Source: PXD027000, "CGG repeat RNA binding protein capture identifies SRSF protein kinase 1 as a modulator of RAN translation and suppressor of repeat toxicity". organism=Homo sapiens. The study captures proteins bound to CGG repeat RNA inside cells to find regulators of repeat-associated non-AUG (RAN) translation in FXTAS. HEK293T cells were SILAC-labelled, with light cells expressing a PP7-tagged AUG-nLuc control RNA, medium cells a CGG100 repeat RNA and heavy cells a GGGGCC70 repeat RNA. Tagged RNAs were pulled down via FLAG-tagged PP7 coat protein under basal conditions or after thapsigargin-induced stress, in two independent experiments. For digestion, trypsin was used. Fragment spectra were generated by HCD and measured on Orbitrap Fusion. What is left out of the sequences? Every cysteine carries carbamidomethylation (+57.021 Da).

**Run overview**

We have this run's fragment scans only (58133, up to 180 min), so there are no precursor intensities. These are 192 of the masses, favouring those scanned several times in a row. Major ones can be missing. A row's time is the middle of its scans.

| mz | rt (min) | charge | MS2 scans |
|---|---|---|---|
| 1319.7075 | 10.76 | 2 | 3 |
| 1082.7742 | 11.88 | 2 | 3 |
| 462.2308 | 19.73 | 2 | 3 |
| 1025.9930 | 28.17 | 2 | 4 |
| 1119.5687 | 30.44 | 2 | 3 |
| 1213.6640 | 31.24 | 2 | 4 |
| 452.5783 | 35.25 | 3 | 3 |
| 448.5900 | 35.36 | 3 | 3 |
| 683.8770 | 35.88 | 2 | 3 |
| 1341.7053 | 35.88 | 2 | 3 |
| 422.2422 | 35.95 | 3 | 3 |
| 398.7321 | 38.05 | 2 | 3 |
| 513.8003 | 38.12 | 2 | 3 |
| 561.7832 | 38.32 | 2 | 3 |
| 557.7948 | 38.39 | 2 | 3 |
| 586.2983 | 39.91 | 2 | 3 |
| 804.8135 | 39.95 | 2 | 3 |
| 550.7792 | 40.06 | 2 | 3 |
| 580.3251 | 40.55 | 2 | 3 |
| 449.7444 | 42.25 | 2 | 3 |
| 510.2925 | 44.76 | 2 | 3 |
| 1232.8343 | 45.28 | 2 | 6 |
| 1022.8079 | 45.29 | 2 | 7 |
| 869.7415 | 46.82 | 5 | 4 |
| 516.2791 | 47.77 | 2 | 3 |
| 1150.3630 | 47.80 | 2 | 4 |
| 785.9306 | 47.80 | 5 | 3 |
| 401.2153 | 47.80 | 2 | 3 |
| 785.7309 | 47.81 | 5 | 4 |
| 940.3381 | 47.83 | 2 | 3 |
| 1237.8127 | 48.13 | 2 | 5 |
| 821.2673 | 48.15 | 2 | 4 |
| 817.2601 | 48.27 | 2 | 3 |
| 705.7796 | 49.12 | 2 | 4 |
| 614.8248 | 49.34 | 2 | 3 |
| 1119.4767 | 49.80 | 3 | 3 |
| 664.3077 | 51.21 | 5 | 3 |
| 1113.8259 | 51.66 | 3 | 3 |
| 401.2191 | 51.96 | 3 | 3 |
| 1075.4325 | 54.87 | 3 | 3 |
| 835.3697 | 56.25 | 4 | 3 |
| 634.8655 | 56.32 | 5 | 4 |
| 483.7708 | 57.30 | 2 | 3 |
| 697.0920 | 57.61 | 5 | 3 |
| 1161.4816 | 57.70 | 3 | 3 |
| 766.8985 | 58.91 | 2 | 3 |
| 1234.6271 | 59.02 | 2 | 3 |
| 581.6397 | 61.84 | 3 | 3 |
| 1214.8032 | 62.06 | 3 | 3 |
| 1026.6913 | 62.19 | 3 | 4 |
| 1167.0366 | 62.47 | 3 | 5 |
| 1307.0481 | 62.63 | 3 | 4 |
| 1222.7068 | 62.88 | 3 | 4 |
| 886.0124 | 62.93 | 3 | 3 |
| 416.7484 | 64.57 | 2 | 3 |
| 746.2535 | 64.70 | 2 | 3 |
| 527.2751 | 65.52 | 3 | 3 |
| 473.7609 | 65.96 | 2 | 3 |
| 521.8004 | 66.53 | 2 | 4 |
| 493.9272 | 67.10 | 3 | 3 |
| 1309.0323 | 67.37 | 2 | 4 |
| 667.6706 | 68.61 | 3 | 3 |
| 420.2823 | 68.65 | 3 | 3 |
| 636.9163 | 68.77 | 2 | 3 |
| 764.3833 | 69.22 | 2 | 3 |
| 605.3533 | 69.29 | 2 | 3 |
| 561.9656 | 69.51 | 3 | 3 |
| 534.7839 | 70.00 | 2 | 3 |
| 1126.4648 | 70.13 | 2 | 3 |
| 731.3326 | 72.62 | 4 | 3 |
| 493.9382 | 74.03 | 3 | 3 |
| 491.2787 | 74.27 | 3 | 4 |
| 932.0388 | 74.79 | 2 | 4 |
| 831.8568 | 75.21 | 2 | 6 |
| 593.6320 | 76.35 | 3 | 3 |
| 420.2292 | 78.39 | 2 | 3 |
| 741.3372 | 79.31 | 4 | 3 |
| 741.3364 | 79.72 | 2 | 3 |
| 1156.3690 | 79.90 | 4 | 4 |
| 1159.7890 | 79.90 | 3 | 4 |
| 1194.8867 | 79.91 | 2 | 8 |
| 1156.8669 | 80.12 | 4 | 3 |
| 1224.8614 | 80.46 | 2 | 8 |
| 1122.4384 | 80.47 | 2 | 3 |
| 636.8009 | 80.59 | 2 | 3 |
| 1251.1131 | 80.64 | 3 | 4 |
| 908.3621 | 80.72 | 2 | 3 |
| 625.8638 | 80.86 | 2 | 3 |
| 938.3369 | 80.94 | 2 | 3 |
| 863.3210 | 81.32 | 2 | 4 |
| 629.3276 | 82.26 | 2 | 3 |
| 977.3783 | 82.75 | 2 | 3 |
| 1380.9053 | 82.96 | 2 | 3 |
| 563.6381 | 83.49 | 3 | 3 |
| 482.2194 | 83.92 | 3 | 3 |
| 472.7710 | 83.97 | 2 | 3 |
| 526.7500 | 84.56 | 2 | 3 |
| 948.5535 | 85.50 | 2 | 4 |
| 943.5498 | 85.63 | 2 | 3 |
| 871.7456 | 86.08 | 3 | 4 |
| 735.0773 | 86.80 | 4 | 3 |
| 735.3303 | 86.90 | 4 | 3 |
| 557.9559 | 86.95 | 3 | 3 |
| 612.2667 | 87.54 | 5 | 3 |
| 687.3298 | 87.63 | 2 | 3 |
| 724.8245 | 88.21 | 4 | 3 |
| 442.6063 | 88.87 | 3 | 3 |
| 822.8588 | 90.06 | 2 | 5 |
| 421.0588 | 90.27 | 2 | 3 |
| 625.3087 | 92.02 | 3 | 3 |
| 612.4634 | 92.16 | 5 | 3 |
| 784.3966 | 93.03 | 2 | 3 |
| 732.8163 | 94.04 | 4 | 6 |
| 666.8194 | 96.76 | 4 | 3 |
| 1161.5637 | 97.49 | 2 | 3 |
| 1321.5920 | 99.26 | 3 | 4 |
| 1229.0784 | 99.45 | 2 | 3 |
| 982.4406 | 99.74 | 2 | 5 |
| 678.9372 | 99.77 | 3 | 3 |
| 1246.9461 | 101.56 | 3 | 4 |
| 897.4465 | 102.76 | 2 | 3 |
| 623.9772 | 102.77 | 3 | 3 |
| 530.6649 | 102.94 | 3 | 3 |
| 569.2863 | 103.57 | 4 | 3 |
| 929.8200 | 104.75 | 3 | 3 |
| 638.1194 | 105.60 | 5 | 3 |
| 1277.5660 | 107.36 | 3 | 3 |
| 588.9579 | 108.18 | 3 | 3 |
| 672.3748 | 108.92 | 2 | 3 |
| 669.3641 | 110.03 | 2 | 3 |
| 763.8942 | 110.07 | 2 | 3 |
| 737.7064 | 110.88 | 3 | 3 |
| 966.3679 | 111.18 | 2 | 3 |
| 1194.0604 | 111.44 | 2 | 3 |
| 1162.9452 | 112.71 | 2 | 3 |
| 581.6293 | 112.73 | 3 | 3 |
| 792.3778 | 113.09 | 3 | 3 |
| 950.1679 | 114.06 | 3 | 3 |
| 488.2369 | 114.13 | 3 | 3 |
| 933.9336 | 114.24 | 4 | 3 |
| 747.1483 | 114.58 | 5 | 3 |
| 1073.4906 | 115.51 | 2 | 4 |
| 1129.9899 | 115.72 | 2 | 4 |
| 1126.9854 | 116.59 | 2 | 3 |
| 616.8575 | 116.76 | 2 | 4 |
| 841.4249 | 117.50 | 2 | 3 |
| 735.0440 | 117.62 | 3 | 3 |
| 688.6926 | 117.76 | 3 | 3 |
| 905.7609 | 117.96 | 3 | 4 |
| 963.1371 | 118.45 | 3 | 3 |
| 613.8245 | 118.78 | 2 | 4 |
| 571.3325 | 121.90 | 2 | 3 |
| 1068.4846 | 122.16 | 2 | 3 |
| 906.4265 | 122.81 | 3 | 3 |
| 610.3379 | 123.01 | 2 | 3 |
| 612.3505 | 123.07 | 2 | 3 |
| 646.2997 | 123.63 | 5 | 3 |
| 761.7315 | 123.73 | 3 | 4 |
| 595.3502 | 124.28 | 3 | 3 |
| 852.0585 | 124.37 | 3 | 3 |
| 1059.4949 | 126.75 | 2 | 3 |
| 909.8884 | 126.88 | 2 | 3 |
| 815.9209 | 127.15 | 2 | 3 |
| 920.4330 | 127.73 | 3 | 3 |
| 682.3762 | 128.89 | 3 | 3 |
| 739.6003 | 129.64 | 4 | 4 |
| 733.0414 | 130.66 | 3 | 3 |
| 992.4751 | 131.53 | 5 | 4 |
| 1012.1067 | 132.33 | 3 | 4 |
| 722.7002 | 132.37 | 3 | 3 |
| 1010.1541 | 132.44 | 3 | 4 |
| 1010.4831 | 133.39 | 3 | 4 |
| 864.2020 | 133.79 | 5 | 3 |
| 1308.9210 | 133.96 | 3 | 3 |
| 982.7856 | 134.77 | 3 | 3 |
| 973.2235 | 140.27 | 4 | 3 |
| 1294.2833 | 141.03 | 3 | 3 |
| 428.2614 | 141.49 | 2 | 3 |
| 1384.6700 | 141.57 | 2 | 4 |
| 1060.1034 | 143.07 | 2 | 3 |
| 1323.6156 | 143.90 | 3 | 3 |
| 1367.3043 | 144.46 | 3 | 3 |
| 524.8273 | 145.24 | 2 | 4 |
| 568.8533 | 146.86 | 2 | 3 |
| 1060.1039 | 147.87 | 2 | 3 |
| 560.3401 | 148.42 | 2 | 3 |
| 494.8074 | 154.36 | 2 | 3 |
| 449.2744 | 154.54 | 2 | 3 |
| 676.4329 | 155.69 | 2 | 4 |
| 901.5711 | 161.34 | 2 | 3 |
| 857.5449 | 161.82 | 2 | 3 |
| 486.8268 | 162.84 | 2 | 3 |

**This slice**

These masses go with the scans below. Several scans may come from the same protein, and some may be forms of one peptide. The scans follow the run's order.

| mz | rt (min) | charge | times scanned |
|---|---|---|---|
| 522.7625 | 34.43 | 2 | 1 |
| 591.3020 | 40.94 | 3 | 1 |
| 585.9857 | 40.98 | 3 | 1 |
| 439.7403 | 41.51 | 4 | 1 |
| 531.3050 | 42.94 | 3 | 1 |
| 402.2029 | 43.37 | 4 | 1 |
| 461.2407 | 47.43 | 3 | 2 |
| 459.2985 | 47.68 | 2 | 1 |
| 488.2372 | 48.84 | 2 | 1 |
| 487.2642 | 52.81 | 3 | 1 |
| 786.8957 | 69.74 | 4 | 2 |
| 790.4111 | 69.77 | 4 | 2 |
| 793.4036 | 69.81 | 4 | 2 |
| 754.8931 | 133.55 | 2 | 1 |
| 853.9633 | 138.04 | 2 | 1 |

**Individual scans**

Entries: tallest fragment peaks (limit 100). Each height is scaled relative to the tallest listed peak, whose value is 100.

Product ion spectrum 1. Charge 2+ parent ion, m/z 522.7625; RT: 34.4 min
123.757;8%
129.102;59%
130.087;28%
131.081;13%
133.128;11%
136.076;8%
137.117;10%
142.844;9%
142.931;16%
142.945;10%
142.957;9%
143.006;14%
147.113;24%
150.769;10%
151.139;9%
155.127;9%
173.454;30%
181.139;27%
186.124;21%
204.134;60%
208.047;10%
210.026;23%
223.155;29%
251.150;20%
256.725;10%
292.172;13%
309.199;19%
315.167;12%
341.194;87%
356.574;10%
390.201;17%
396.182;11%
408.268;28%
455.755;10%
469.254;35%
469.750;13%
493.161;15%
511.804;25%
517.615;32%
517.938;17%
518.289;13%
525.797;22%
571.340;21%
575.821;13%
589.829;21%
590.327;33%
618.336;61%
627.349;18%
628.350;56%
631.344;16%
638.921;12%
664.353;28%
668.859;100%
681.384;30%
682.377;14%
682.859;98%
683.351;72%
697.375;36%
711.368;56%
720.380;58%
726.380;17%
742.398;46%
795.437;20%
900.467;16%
First choice: GSGTNGYVQR[Label:13C(6)]
Probability: 90%
Close rivals: -
Source protein: Serine/arginine repetitive matrix protein 2 (SRRM2, Q9UQ35)
Explained peaks: 181.139 y1, 309.199 y2, 408.268 y3, 628.350 y5, 742.398 y6, 900.467 y8, 292.172 y2-NH3, 136.076 immonium Y

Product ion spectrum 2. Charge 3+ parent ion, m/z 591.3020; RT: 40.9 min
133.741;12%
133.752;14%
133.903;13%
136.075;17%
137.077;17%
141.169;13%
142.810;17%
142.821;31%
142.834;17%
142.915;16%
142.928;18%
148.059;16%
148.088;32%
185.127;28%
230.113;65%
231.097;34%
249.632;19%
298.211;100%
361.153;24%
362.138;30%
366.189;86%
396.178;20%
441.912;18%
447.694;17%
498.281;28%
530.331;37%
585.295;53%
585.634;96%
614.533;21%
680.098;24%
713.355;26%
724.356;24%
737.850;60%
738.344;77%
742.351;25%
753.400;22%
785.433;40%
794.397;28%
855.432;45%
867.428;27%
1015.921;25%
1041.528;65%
First choice: not identified

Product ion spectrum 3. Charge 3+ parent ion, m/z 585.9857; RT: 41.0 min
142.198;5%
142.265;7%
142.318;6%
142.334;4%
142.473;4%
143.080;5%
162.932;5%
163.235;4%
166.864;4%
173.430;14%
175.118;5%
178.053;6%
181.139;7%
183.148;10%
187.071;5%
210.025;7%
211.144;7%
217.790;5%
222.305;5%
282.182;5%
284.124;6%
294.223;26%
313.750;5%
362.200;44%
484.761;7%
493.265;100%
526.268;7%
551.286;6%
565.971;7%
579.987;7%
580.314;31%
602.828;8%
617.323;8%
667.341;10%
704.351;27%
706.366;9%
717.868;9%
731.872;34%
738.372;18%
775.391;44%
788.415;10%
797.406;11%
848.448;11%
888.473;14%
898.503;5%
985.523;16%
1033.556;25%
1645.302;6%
First choice: R[Label:13C(6)]GER[Label:13C(6)]PDYK[Label:2H(4)]GEEELR[Label:13C(6)]
Probability: 99%
Close rivals: -
Source protein: Serine/arginine repetitive matrix protein 2 (SRRM2, Q9UQ35)
Explained peaks: 181.139 y1, 294.223 y2, 738.372 y6, 1033.556 y8, 797.406 y13²⁺, 362.200 b6²⁺, 602.828 b10²⁺, 667.341 b11²⁺, 731.872 b12²⁺, 788.415 b13²⁺, 706.366 b6-NH3, 579.987 precursor-H2O³⁺, 580.314 precursor-NH3³⁺

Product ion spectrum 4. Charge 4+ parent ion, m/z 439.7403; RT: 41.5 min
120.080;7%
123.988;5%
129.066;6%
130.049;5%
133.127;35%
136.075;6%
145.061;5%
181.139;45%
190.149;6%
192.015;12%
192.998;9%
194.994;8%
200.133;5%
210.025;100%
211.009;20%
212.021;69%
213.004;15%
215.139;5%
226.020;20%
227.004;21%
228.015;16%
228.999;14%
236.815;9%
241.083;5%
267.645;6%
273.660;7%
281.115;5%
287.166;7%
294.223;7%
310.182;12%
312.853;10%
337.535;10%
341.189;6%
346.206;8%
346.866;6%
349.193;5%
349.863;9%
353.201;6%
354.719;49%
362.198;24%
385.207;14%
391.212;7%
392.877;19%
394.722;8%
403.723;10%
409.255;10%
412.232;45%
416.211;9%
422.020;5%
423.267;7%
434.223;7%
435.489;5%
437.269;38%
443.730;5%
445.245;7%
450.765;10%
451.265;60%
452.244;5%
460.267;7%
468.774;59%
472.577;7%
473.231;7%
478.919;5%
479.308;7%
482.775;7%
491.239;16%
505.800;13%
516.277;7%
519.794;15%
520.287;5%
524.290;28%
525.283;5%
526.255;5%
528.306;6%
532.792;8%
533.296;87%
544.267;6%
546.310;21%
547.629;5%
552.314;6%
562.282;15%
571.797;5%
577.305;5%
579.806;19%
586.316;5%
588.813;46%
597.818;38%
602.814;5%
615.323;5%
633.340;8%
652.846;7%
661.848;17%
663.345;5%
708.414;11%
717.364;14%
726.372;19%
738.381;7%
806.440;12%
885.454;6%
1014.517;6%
The same neutral mass as scan 3, at another charge. The peaks in common include that scan's b6²⁺, b10²⁺, y1, y2 and y6.
First choice: R[Label:13C(6)]GER[Label:13C(6)]PDYK[Label:2H(4)]GEEELR[Label:13C(6)]
Probability: 70%
Close rivals: -
Source protein: Serine/arginine repetitive matrix protein 2 (SRRM2, Q9UQ35), if the peptide is right
Explained peaks: 181.139 y1, 294.223 y2, 423.267 y3, 552.314 y4, 738.381 y6, 349.193 b3, 362.198 b6²⁺, 443.730 b7²⁺, 602.814 b10²⁺, 663.345 y5-H2O, 353.201 b6-H2O²⁺, 435.489 precursor-NH3⁴⁺, 136.075 immonium Y

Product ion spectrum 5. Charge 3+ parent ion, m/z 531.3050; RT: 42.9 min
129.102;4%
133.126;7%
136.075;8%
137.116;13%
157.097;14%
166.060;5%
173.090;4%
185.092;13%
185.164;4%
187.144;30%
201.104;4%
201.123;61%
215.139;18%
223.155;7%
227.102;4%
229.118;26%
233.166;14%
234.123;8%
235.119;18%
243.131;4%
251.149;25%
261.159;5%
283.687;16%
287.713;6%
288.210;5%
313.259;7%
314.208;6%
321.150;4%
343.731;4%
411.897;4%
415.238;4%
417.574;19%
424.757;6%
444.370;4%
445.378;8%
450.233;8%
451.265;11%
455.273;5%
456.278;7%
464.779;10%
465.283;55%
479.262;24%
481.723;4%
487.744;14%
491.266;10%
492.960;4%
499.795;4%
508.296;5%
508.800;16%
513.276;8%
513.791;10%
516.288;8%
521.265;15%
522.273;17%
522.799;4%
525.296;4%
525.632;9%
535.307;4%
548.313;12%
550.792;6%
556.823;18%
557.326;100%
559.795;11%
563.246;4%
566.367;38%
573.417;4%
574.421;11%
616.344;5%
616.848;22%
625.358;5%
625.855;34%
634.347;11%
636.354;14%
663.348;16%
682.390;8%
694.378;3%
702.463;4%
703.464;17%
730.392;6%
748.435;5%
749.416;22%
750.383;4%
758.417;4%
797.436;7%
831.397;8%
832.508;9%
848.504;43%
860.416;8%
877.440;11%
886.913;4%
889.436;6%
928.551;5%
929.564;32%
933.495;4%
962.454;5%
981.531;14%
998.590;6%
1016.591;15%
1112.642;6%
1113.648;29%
First choice: DLLHPSPEEEK[Label:2H(4)]R[Label:13C(6)]K[Label:2H(4)]
Probability: 99%
Close rivals: -
Source protein: Small ribosomal subunit protein eS27 (RPS27, P42677)
Explained peaks: 313.259 y2, 445.378 y3, 574.421 y4, 287.713 y4²⁺, 703.464 y5, 832.508 y6, 929.564 y7, 465.283 y7²⁺, 1016.591 y8, 508.800 y8²⁺, 1113.648 y9, 557.326 y9²⁺, 625.855 y10²⁺, 417.574 y10³⁺, 682.390 y11²⁺, 492.960 y12³⁺, 229.118 b2, 479.262 b4, 663.348 b6, 889.436 b8, 133.126 y1-H2O, 456.278 y7-H2O²⁺, 998.590 y8-H2O, 499.795 y8-H2O²⁺, 548.313 y9-H2O²⁺, 616.848 y10-H2O²⁺, 201.123 a2, 314.208 a3, 451.265 a4, 525.296 precursor-H2O³⁺, 525.632 precursor-NH3³⁺, 157.097 int. PS-CO, 185.092 int. PS, 223.155 int. LH-CO, 227.102 int. PE, 235.119 int. HP, 251.149 int. LH

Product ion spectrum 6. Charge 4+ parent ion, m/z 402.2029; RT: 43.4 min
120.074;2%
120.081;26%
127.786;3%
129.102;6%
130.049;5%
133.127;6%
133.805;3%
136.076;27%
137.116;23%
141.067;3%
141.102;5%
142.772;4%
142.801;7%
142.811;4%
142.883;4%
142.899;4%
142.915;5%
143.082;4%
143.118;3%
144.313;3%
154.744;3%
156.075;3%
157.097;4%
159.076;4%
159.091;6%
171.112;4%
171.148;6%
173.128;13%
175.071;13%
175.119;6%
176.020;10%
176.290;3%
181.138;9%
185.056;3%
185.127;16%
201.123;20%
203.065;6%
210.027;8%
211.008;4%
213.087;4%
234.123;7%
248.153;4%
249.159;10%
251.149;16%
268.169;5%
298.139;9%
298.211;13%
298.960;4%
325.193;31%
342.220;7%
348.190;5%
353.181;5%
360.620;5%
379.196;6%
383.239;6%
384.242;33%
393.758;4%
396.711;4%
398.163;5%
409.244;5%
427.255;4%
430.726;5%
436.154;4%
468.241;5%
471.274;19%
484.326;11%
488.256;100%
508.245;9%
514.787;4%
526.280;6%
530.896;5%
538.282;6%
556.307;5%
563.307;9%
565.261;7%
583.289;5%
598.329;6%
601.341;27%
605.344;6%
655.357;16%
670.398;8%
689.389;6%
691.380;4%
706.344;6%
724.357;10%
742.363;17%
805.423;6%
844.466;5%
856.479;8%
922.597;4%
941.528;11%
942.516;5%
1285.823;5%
First choice: GER[Label:13C(6)15N(4)]PDYK[Label:13C(6)15N(2)]GEEELR[Label:13C(6)15N(4)]
Probability: 90%
Close rivals: -
Source protein: Serine/arginine repetitive matrix protein 2 (SRRM2, Q9UQ35)
Explained peaks: 185.127 y1, 298.211 y2, 427.255 y3, 742.363 y6, 353.181 b3, 565.261 b5, 409.244 y3-H2O, 538.282 y4-H2O, 724.357 y6-H2O, 159.076 a2, 136.076 immonium Y

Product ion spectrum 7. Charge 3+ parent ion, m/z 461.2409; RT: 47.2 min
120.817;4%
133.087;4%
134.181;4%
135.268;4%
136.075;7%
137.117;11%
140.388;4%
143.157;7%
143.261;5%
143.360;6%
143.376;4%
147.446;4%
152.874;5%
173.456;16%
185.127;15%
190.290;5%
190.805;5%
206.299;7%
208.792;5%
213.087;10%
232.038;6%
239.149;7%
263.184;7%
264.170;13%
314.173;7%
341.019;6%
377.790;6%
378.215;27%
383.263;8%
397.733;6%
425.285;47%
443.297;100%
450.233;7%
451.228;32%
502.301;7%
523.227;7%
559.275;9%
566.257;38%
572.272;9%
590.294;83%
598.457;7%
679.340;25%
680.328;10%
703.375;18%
First choice: R[Label:13C(6)15N(4)]PNPDILDHER[Label:13C(6)15N(4)]
Probability: 99%
Close rivals: -
Source protein: Serine/arginine repetitive matrix protein 2 (SRRM2, Q9UQ35)
Explained peaks: 185.127 y1, 314.173 y2, 451.228 y3, 566.257 y4, 679.340 y5, 264.170 b2, 378.215 b3, 590.294 b5, 703.375 b6, 572.272 b5-H2O, 213.087 int. PD

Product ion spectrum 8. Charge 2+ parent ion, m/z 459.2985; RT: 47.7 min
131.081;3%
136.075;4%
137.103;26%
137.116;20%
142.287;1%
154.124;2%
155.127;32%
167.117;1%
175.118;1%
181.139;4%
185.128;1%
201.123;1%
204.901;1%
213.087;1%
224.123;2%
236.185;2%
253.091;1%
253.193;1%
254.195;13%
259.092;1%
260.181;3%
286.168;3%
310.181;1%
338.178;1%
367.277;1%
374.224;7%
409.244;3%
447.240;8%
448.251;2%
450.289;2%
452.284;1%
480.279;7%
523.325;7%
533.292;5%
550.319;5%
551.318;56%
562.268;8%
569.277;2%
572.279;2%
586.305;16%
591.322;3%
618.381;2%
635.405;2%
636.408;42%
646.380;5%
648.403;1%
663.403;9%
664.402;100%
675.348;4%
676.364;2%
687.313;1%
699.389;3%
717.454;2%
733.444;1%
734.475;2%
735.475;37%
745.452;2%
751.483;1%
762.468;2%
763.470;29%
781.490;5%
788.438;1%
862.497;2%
First choice: R[Label:13C(6)15N(4)]LEAALVK[Label:13C(6)15N(2)]
Probability: 99%
Close rivals: -
Source protein: Serine/arginine repetitive matrix protein 2 (SRRM2, Q9UQ35)
Explained peaks: 155.127 y1, 254.195 y2, 367.277 y3, 751.483 y7, 409.244 b3, 480.279 b4, 551.318 b5, 664.402 b6, 763.470 b7, 137.116 y1-H2O, 236.185 y2-H2O, 452.284 a4, 523.325 a5, 636.408 a6, 735.475 a7, 450.289 precursor-H2O²⁺, 185.128 int. AL

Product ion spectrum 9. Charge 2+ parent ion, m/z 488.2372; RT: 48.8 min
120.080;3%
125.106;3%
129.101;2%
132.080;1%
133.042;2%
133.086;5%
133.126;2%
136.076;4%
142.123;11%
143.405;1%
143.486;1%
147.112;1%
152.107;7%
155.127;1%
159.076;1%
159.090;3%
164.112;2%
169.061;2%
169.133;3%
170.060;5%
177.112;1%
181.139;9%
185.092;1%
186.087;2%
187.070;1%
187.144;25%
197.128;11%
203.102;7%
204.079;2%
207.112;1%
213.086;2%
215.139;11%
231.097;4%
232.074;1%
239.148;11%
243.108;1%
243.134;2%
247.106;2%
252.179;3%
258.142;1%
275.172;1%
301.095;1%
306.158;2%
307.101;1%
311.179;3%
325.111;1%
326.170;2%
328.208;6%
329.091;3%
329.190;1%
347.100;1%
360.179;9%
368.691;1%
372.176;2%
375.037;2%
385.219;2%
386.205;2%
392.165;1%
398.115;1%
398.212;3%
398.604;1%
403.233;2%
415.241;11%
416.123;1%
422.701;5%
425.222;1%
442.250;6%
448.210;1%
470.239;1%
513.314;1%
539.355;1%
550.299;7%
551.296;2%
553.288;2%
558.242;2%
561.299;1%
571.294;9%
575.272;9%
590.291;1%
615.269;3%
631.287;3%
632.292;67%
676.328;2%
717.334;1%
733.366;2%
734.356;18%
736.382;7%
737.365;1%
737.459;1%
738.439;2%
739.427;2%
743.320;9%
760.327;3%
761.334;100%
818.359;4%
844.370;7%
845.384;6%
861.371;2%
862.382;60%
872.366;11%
First choice: LTEGCSFR[Label:13C(6)]
Probability: 99%
Close rivals: -
Source protein: Small ribosomal subunit protein eS27 (RPS27, P42677) (or a close relative)
Explained peaks: 181.139 y1, 328.208 y2, 415.241 y3, 575.272 y4, 632.292 y5, 761.334 y6, 862.382 y7, 215.139 b2, 164.112 y1-NH3, 311.179 y2-NH3, 398.212 y3-NH3, 558.242 y4-NH3, 615.269 y5-NH3, 743.320 y6-H2O, 844.370 y7-H2O, 197.128 b2-H2O, 326.170 b3-H2O, 187.144 a2, 159.076 int. EG-CO, 169.061 int. EG-H2O, 187.070 int. EG, 203.102 int. TE-CO, 213.086 int. TE-H2O, 231.097 int. TE, 329.091 int. EGC-H2O, 347.100 int. EGC, 120.080 immonium F, 133.042 immonium C(cam)

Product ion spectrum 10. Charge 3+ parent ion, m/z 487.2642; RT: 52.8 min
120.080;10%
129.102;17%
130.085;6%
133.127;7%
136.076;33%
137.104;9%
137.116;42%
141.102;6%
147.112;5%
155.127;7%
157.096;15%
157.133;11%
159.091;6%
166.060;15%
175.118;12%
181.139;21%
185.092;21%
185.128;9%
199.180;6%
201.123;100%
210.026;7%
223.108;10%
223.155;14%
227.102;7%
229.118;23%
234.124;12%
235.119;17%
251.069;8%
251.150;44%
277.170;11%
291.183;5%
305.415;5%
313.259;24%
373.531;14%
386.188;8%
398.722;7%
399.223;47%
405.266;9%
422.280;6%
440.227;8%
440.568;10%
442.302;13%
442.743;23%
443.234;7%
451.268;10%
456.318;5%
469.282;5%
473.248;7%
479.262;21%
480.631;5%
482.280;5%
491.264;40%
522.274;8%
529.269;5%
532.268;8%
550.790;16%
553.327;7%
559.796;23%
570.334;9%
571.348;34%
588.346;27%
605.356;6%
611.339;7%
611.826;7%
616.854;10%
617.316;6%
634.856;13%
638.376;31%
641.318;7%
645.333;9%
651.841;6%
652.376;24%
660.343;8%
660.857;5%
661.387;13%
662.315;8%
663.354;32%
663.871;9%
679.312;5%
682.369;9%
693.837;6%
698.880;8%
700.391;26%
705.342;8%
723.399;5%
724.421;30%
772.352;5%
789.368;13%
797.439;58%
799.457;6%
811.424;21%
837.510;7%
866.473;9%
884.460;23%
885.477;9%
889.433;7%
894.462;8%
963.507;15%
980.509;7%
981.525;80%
Compared with scan 5, this peptide measures about 132.12 Da lighter. The peaks in common include that scan's b2, b4 and b8. Moved by the same mass: scan 5's y2 to 181.139 (y1 here), y3 to 313.259 (y2 here), y4 to 442.302 (y3 here), y5 to 571.348 (y4 here), y6 to 700.391 (y5 here).
First choice: DLLHPSPEEEK[Label:2H(4)]R[Label:13C(6)]
Probability: 99%
Close rivals: -
Source protein: Small ribosomal subunit protein eS27 (RPS27, P42677)
Explained peaks: 181.139 y1, 313.259 y2, 157.133 y2²⁺, 442.302 y3, 571.348 y4, 700.391 y5, 797.439 y6, 399.223 y6²⁺, 442.743 y7²⁺, 981.525 y8, 491.264 y8²⁺, 559.796 y9²⁺, 373.531 y9³⁺, 229.118 b2, 479.262 b4, 889.433 b8, 553.327 y4-H2O, 277.170 y4-H2O²⁺, 682.369 y5-H2O, 963.507 y8-H2O, 550.790 y9-H2O²⁺, 663.871 y11-H2O²⁺, 645.333 b6-H2O, 201.123 a2, 451.268 a4, 157.096 int. PS-CO, 185.092 int. PS, 223.155 int. LH-CO, 227.102 int. PE, 235.119 int. HP, 251.150 int. LH

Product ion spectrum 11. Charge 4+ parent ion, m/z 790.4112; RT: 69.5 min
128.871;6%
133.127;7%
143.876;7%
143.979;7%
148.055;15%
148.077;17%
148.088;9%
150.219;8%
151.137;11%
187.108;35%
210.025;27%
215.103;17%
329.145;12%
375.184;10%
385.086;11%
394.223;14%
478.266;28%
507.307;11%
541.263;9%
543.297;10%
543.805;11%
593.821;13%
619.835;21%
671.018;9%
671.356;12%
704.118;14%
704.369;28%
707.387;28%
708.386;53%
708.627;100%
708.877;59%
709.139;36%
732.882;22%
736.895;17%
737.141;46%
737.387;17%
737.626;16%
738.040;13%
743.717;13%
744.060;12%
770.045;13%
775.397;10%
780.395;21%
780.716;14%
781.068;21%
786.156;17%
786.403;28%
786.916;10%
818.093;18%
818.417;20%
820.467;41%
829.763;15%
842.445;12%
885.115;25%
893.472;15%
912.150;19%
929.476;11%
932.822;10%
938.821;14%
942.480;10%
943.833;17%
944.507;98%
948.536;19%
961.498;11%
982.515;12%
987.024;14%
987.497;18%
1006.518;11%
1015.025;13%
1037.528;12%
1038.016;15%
First choice: DVNPGGK[Label:2H(4)]EETPGQR[Label:13C(6)]PAVTETHQLAELNEK[Label:2H(4)]
Probability: 99%
Close rivals: -
Source protein: Serine/arginine repetitive matrix protein 2 (SRRM2, Q9UQ35)
Explained peaks: 151.137 y1, 394.223 y3, 507.307 y4, 707.387 y6, 820.467 y7, 948.536 y8, 543.297 y9²⁺, 593.821 y10²⁺, 842.445 y15²⁺, 829.763 y22³⁺, 215.103 b2, 329.145 b3, 1037.528 b20²⁺, 780.395 b22³⁺, 818.093 b23³⁺, 133.127 y1-H2O, 187.108 a2, 786.156 precursor-NH3⁴⁺, 786.403 precursor-NH3⁴⁺ 13C

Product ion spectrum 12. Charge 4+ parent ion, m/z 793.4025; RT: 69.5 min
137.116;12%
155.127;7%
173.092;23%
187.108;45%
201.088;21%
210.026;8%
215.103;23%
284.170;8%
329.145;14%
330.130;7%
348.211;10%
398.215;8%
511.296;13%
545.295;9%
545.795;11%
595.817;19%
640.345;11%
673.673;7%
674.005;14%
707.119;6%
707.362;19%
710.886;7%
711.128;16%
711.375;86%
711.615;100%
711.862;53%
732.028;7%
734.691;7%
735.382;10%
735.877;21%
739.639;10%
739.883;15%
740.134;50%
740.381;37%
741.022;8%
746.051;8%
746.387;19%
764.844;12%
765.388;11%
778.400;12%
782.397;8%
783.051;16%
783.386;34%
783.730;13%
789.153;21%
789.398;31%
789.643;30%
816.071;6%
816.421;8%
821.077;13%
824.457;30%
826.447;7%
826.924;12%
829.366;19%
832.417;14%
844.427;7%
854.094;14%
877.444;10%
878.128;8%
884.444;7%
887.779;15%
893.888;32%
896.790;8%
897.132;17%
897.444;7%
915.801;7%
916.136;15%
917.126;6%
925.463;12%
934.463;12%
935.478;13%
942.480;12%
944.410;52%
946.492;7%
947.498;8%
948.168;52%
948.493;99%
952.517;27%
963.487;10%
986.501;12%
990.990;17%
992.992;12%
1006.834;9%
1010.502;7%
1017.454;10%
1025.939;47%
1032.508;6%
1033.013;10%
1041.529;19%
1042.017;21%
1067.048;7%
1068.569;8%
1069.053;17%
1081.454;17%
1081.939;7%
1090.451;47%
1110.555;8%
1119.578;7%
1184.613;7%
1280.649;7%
First choice: DVNPGGK[Label:13C(6)15N(2)]EETPGQR[Label:13C(6)15N(4)]PAVTETHQLAELNEK[Label:13C(6)15N(2)]
Probability: 99%
Close rivals: -
Source protein: Serine/arginine repetitive matrix protein 2 (SRRM2, Q9UQ35)
Explained peaks: 155.127 y1, 284.170 y2, 398.215 y3, 511.296 y4, 640.345 y5, 711.375 y6, 824.457 y7, 952.517 y8, 545.295 y9²⁺, 595.817 y10²⁺, 844.427 y15²⁺, 1068.569 y19²⁺, 746.387 y20³⁺, 789.398 y21³⁺, 832.417 y22³⁺, 896.790 y24³⁺, 915.801 y25³⁺, 948.168 y26³⁺, 739.883 y27⁴⁺, 215.103 b2, 329.145 b3, 990.990 b19²⁺, 1041.529 b20²⁺, 783.051 b22³⁺, 137.116 y1-H2O, 935.478 y8-NH3, 1110.555 y20-NH3²⁺, 1017.454 b10-H2O, 1032.508 b20-H2O²⁺, 1033.013 b20-NH3²⁺, 187.108 a2, 789.153 precursor-NH3⁴⁺, 348.211 int. PGGK[Label:13C(6)15N(2)], 545.795 y9²⁺ 13C, 740.134 y27⁴⁺ 13C, 740.381 y27⁴⁺ 13C2, 783.386 b22³⁺ 13C, 897.132 y24³⁺ 13C, 916.136 y25³⁺ 13C, 948.493 y26³⁺ 13C

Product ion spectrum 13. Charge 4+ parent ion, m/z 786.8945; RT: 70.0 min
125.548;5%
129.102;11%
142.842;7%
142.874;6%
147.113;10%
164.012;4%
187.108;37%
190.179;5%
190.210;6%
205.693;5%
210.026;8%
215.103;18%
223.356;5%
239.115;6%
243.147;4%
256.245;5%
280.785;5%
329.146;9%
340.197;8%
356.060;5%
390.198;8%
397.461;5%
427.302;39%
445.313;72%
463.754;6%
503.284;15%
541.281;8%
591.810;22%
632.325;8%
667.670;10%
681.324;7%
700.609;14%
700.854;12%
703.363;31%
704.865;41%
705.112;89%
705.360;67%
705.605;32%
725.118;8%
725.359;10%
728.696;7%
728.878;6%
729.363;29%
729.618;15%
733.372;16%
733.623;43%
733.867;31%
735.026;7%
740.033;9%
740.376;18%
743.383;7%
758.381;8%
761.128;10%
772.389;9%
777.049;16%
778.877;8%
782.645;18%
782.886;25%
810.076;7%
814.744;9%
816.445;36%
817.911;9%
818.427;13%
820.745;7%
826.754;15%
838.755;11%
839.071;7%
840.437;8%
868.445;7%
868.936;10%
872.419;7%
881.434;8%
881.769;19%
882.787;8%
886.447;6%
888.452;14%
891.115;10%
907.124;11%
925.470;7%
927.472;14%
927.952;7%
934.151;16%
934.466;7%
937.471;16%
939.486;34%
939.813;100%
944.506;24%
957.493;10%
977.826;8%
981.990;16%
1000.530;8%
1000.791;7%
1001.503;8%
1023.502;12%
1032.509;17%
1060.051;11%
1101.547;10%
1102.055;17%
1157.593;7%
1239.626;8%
Compared with scan 12, this peptide measures about 26.03 Da lighter. Shared peaks include scan 12's b2 and b3. Shifted by that mass, divided by the ion's charge: scan 12's y25³⁺ to 907.124, y26³⁺ to 939.486, y27⁴⁺ to 733.372.
First choice: DVNPGGKEETPGQRPAVTETHQLAELNEK
Probability: 99%
Close rivals: -
Source protein: Serine/arginine repetitive matrix protein 2 (SRRM2, Q9UQ35)
Explained peaks: 147.113 y1, 390.198 y3, 503.284 y4, 632.325 y5, 703.363 y6, 816.445 y7, 944.506 y8, 541.281 y9²⁺, 591.810 y10²⁺, 840.437 y15²⁺, 740.376 y20³⁺, 907.124 y25³⁺, 939.486 y26³⁺, 704.865 y26⁴⁺, 733.372 y27⁴⁺, 215.103 b2, 329.146 b3, 981.990 b19²⁺, 1032.509 b20²⁺, 777.049 b22³⁺, 814.744 b23³⁺, 881.434 b25³⁺, 129.102 y1-H2O, 927.472 y8-NH3, 463.754 y8-H2O²⁺, 1101.547 y20-NH3²⁺, 1023.502 b20-H2O²⁺, 187.108 a2, 782.645 precursor-NH3⁴⁺, 243.147 int. GGK, 340.197 int. PGGK, 705.112 y26⁴⁺ 13C, 705.360 y26⁴⁺ 13C2, 705.605 y26⁴⁺ 13C3, 733.623 y27⁴⁺ 13C, 881.769 b25³⁺ 13C, 939.813 y26³⁺ 13C, 1102.055 y20-NH3²⁺ 13C

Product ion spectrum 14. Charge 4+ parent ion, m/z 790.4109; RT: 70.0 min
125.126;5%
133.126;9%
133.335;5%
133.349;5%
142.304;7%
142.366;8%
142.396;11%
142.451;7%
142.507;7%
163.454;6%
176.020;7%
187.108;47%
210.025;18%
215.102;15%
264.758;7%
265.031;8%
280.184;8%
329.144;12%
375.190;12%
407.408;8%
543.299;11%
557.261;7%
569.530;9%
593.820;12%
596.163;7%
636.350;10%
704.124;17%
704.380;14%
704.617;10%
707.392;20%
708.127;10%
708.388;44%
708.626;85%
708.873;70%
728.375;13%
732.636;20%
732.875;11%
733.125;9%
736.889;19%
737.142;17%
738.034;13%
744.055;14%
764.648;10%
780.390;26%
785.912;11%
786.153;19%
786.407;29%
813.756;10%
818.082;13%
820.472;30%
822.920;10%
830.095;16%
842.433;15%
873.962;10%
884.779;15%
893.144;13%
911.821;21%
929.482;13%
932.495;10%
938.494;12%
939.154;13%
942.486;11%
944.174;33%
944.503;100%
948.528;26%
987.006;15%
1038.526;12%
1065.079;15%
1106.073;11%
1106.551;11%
The same precursor as scan 11. Recurring here: that scan's b22³⁺, b23³⁺, y6, y7, y8, y9²⁺, y10²⁺ and y15²⁺.
First choice: DVNPGGK[Label:2H(4)]EETPGQR[Label:13C(6)]PAVTETHQLAELNEK[Label:2H(4)]
Probability: 90%
Close rivals: -
Source protein: Serine/arginine repetitive matrix protein 2 (SRRM2, Q9UQ35)
Explained peaks: 280.184 y2, 636.350 y5, 707.392 y6, 820.472 y7, 948.528 y8, 543.299 y9²⁺, 593.820 y10²⁺, 708.873 y12²⁺, 842.433 y15²⁺, 911.821 y25³⁺, 944.174 y26³⁺, 736.889 y27⁴⁺, 215.102 b2, 329.144 b3, 987.006 b19²⁺, 1106.073 b21²⁺, 780.390 b22³⁺, 818.082 b23³⁺, 884.779 b25³⁺, 133.126 y1-H2O, 187.108 a2, 785.912 precursor-H2O⁴⁺, 786.153 precursor-NH3⁴⁺, 737.142 y27⁴⁺ 13C, 786.407 precursor-NH3⁴⁺ 13C, 944.503 y26³⁺ 13C

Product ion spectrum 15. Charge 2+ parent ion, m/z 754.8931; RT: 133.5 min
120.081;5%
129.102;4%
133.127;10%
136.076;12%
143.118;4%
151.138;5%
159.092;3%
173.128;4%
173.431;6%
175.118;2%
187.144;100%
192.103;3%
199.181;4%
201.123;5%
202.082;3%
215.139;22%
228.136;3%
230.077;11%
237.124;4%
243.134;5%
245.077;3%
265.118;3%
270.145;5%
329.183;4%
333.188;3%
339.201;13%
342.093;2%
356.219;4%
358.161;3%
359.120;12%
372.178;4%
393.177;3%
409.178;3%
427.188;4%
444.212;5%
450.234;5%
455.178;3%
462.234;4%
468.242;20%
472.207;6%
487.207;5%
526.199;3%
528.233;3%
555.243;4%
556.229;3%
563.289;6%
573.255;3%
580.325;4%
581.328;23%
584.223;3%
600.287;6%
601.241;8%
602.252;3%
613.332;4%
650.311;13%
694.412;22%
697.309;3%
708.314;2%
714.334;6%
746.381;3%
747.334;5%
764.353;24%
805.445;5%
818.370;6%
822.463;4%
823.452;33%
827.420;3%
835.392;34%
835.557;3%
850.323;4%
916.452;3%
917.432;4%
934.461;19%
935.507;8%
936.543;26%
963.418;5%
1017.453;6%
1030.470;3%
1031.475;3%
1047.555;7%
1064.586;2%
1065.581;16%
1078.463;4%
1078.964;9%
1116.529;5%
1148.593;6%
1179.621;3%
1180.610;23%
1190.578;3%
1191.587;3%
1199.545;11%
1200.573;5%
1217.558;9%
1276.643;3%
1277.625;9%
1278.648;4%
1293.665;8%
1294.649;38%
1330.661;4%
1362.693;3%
First choice: TLNDELEIIEGMK[Label:2H(4)]
Probability: 99%
Close rivals: -
Source protein: 60 kDa heat shock protein, mitochondrial (HSPD1, P10809)
Explained peaks: 151.138 y1, 339.201 y3, 468.242 y4, 581.328 y5, 694.412 y6, 823.452 y7, 936.543 y8, 1065.581 y9, 1180.610 y10, 1294.649 y11, 215.139 b2, 329.183 b3, 444.212 b4, 573.255 b5, 133.127 y1-H2O, 450.234 y4-H2O, 805.445 y7-H2O, 1276.643 y11-H2O, 1277.625 y11-NH3, 427.188 b4-NH3, 555.243 b5-H2O, 556.229 b5-NH3, 187.144 a2, 746.381 precursor-NH3²⁺, 202.082 int. ND-CO, 228.136 int. LN, 230.077 int. ND, 243.134 int. EL, 245.077 int. DE, 356.219 int. LEI, 358.161 int. DEL, 359.120 int. NDE, 372.178 int. ELE, 472.207 int. LNDE, 487.207 int. DELE

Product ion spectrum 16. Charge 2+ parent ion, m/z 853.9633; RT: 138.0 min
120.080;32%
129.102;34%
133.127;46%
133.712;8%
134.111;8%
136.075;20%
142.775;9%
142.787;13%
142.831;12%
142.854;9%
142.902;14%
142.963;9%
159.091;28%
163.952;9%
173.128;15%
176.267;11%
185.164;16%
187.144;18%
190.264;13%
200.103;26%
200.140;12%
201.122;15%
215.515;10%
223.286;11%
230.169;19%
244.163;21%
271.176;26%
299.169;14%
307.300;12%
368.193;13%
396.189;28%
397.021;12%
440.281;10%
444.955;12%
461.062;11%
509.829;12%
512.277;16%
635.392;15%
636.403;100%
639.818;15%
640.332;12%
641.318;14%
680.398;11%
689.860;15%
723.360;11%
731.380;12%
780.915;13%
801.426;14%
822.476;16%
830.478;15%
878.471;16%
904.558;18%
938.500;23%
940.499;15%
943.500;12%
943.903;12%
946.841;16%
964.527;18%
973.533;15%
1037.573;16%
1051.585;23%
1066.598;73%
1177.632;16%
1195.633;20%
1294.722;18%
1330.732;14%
First choice: AAGVNVEPFWPGLFAK[Label:2H(4)]
Probability: 90%
Close rivals: -
Source protein: Large ribosomal subunit protein P1 (RPLP1, P05386)
Explained peaks: 636.403 y6, 822.476 y7, 1066.598 y9, 1195.633 y10, 1294.722 y11, 200.103 b3, 299.169 b4, 512.277 b6, 641.318 b7, 133.127 y1-H2O, 134.111 y1-NH3, 1177.632 y10-H2O, 396.189 b5-NH3, 271.176 a4, 120.080 immonium F, 159.091 immonium W

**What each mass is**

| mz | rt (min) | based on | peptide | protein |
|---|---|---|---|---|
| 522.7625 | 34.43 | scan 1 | GSGTNGYVQR[Label:13C(6)] | SRRM2 |
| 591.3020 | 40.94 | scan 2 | not assigned | - |
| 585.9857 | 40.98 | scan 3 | R[Label:13C(6)]GER[Label:13C(6)]PDYK[Label:2H(4)]GEEELR[Label:13C(6)] | SRRM2 |
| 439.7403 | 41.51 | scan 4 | R[Label:13C(6)]GER[Label:13C(6)]PDYK[Label:2H(4)]GEEELR[Label:13C(6)] (uncertain) | SRRM2, if the peptide is right |
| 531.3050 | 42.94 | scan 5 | DLLHPSPEEEK[Label:2H(4)]R[Label:13C(6)]K[Label:2H(4)] | RPS27 |
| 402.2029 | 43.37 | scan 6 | GER[Label:13C(6)15N(4)]PDYK[Label:13C(6)15N(2)]GEEELR[Label:13C(6)15N(4)] | SRRM2 |
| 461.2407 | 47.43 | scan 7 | R[Label:13C(6)15N(4)]PNPDILDHER[Label:13C(6)15N(4)] | SRRM2 |
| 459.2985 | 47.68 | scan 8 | R[Label:13C(6)15N(4)]LEAALVK[Label:13C(6)15N(2)] | SRRM2 |
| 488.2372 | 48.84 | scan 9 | LTEGCSFR[Label:13C(6)] | RPS27 (or a close relative) |
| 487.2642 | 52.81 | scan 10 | DLLHPSPEEEK[Label:2H(4)]R[Label:13C(6)] | RPS27 |
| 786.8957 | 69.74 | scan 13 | DVNPGGKEETPGQRPAVTETHQLAELNEK | SRRM2 |
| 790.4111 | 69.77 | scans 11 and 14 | DVNPGGK[Label:2H(4)]EETPGQR[Label:13C(6)]PAVTETHQLAELNEK[Label:2H(4)] | SRRM2 |
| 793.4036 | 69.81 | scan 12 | DVNPGGK[Label:13C(6)15N(2)]EETPGQR[Label:13C(6)15N(4)]PAVTETHQLAELNEK[Label:13C(6)15N(2)] | SRRM2 |
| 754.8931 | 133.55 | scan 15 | TLNDELEIIEGMK[Label:2H(4)] | HSPD1 |
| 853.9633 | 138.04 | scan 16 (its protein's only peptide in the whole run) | AAGVNVEPFWPGLFAK[Label:2H(4)] | RPLP1 (rests on one peptide) |

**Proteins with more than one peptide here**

- Scans 1, 3, 6, 7, 8, 11, 12, 13 and 14: 6 peptides of Serine/arginine repetitive matrix protein 2 (SRRM2, Q9UQ35). These scans cover residues 12-21, 30-62 and 102-130 of its 2752 residues. Scan 4 may belong here too.
- Scans 5, 9 and 10: 3 peptides of Small ribosomal subunit protein eS27 (RPS27, P42677). These scans cover residues 6-18 and 73-80 of its 84 residues. 1 of the peptides could also come from a close relative.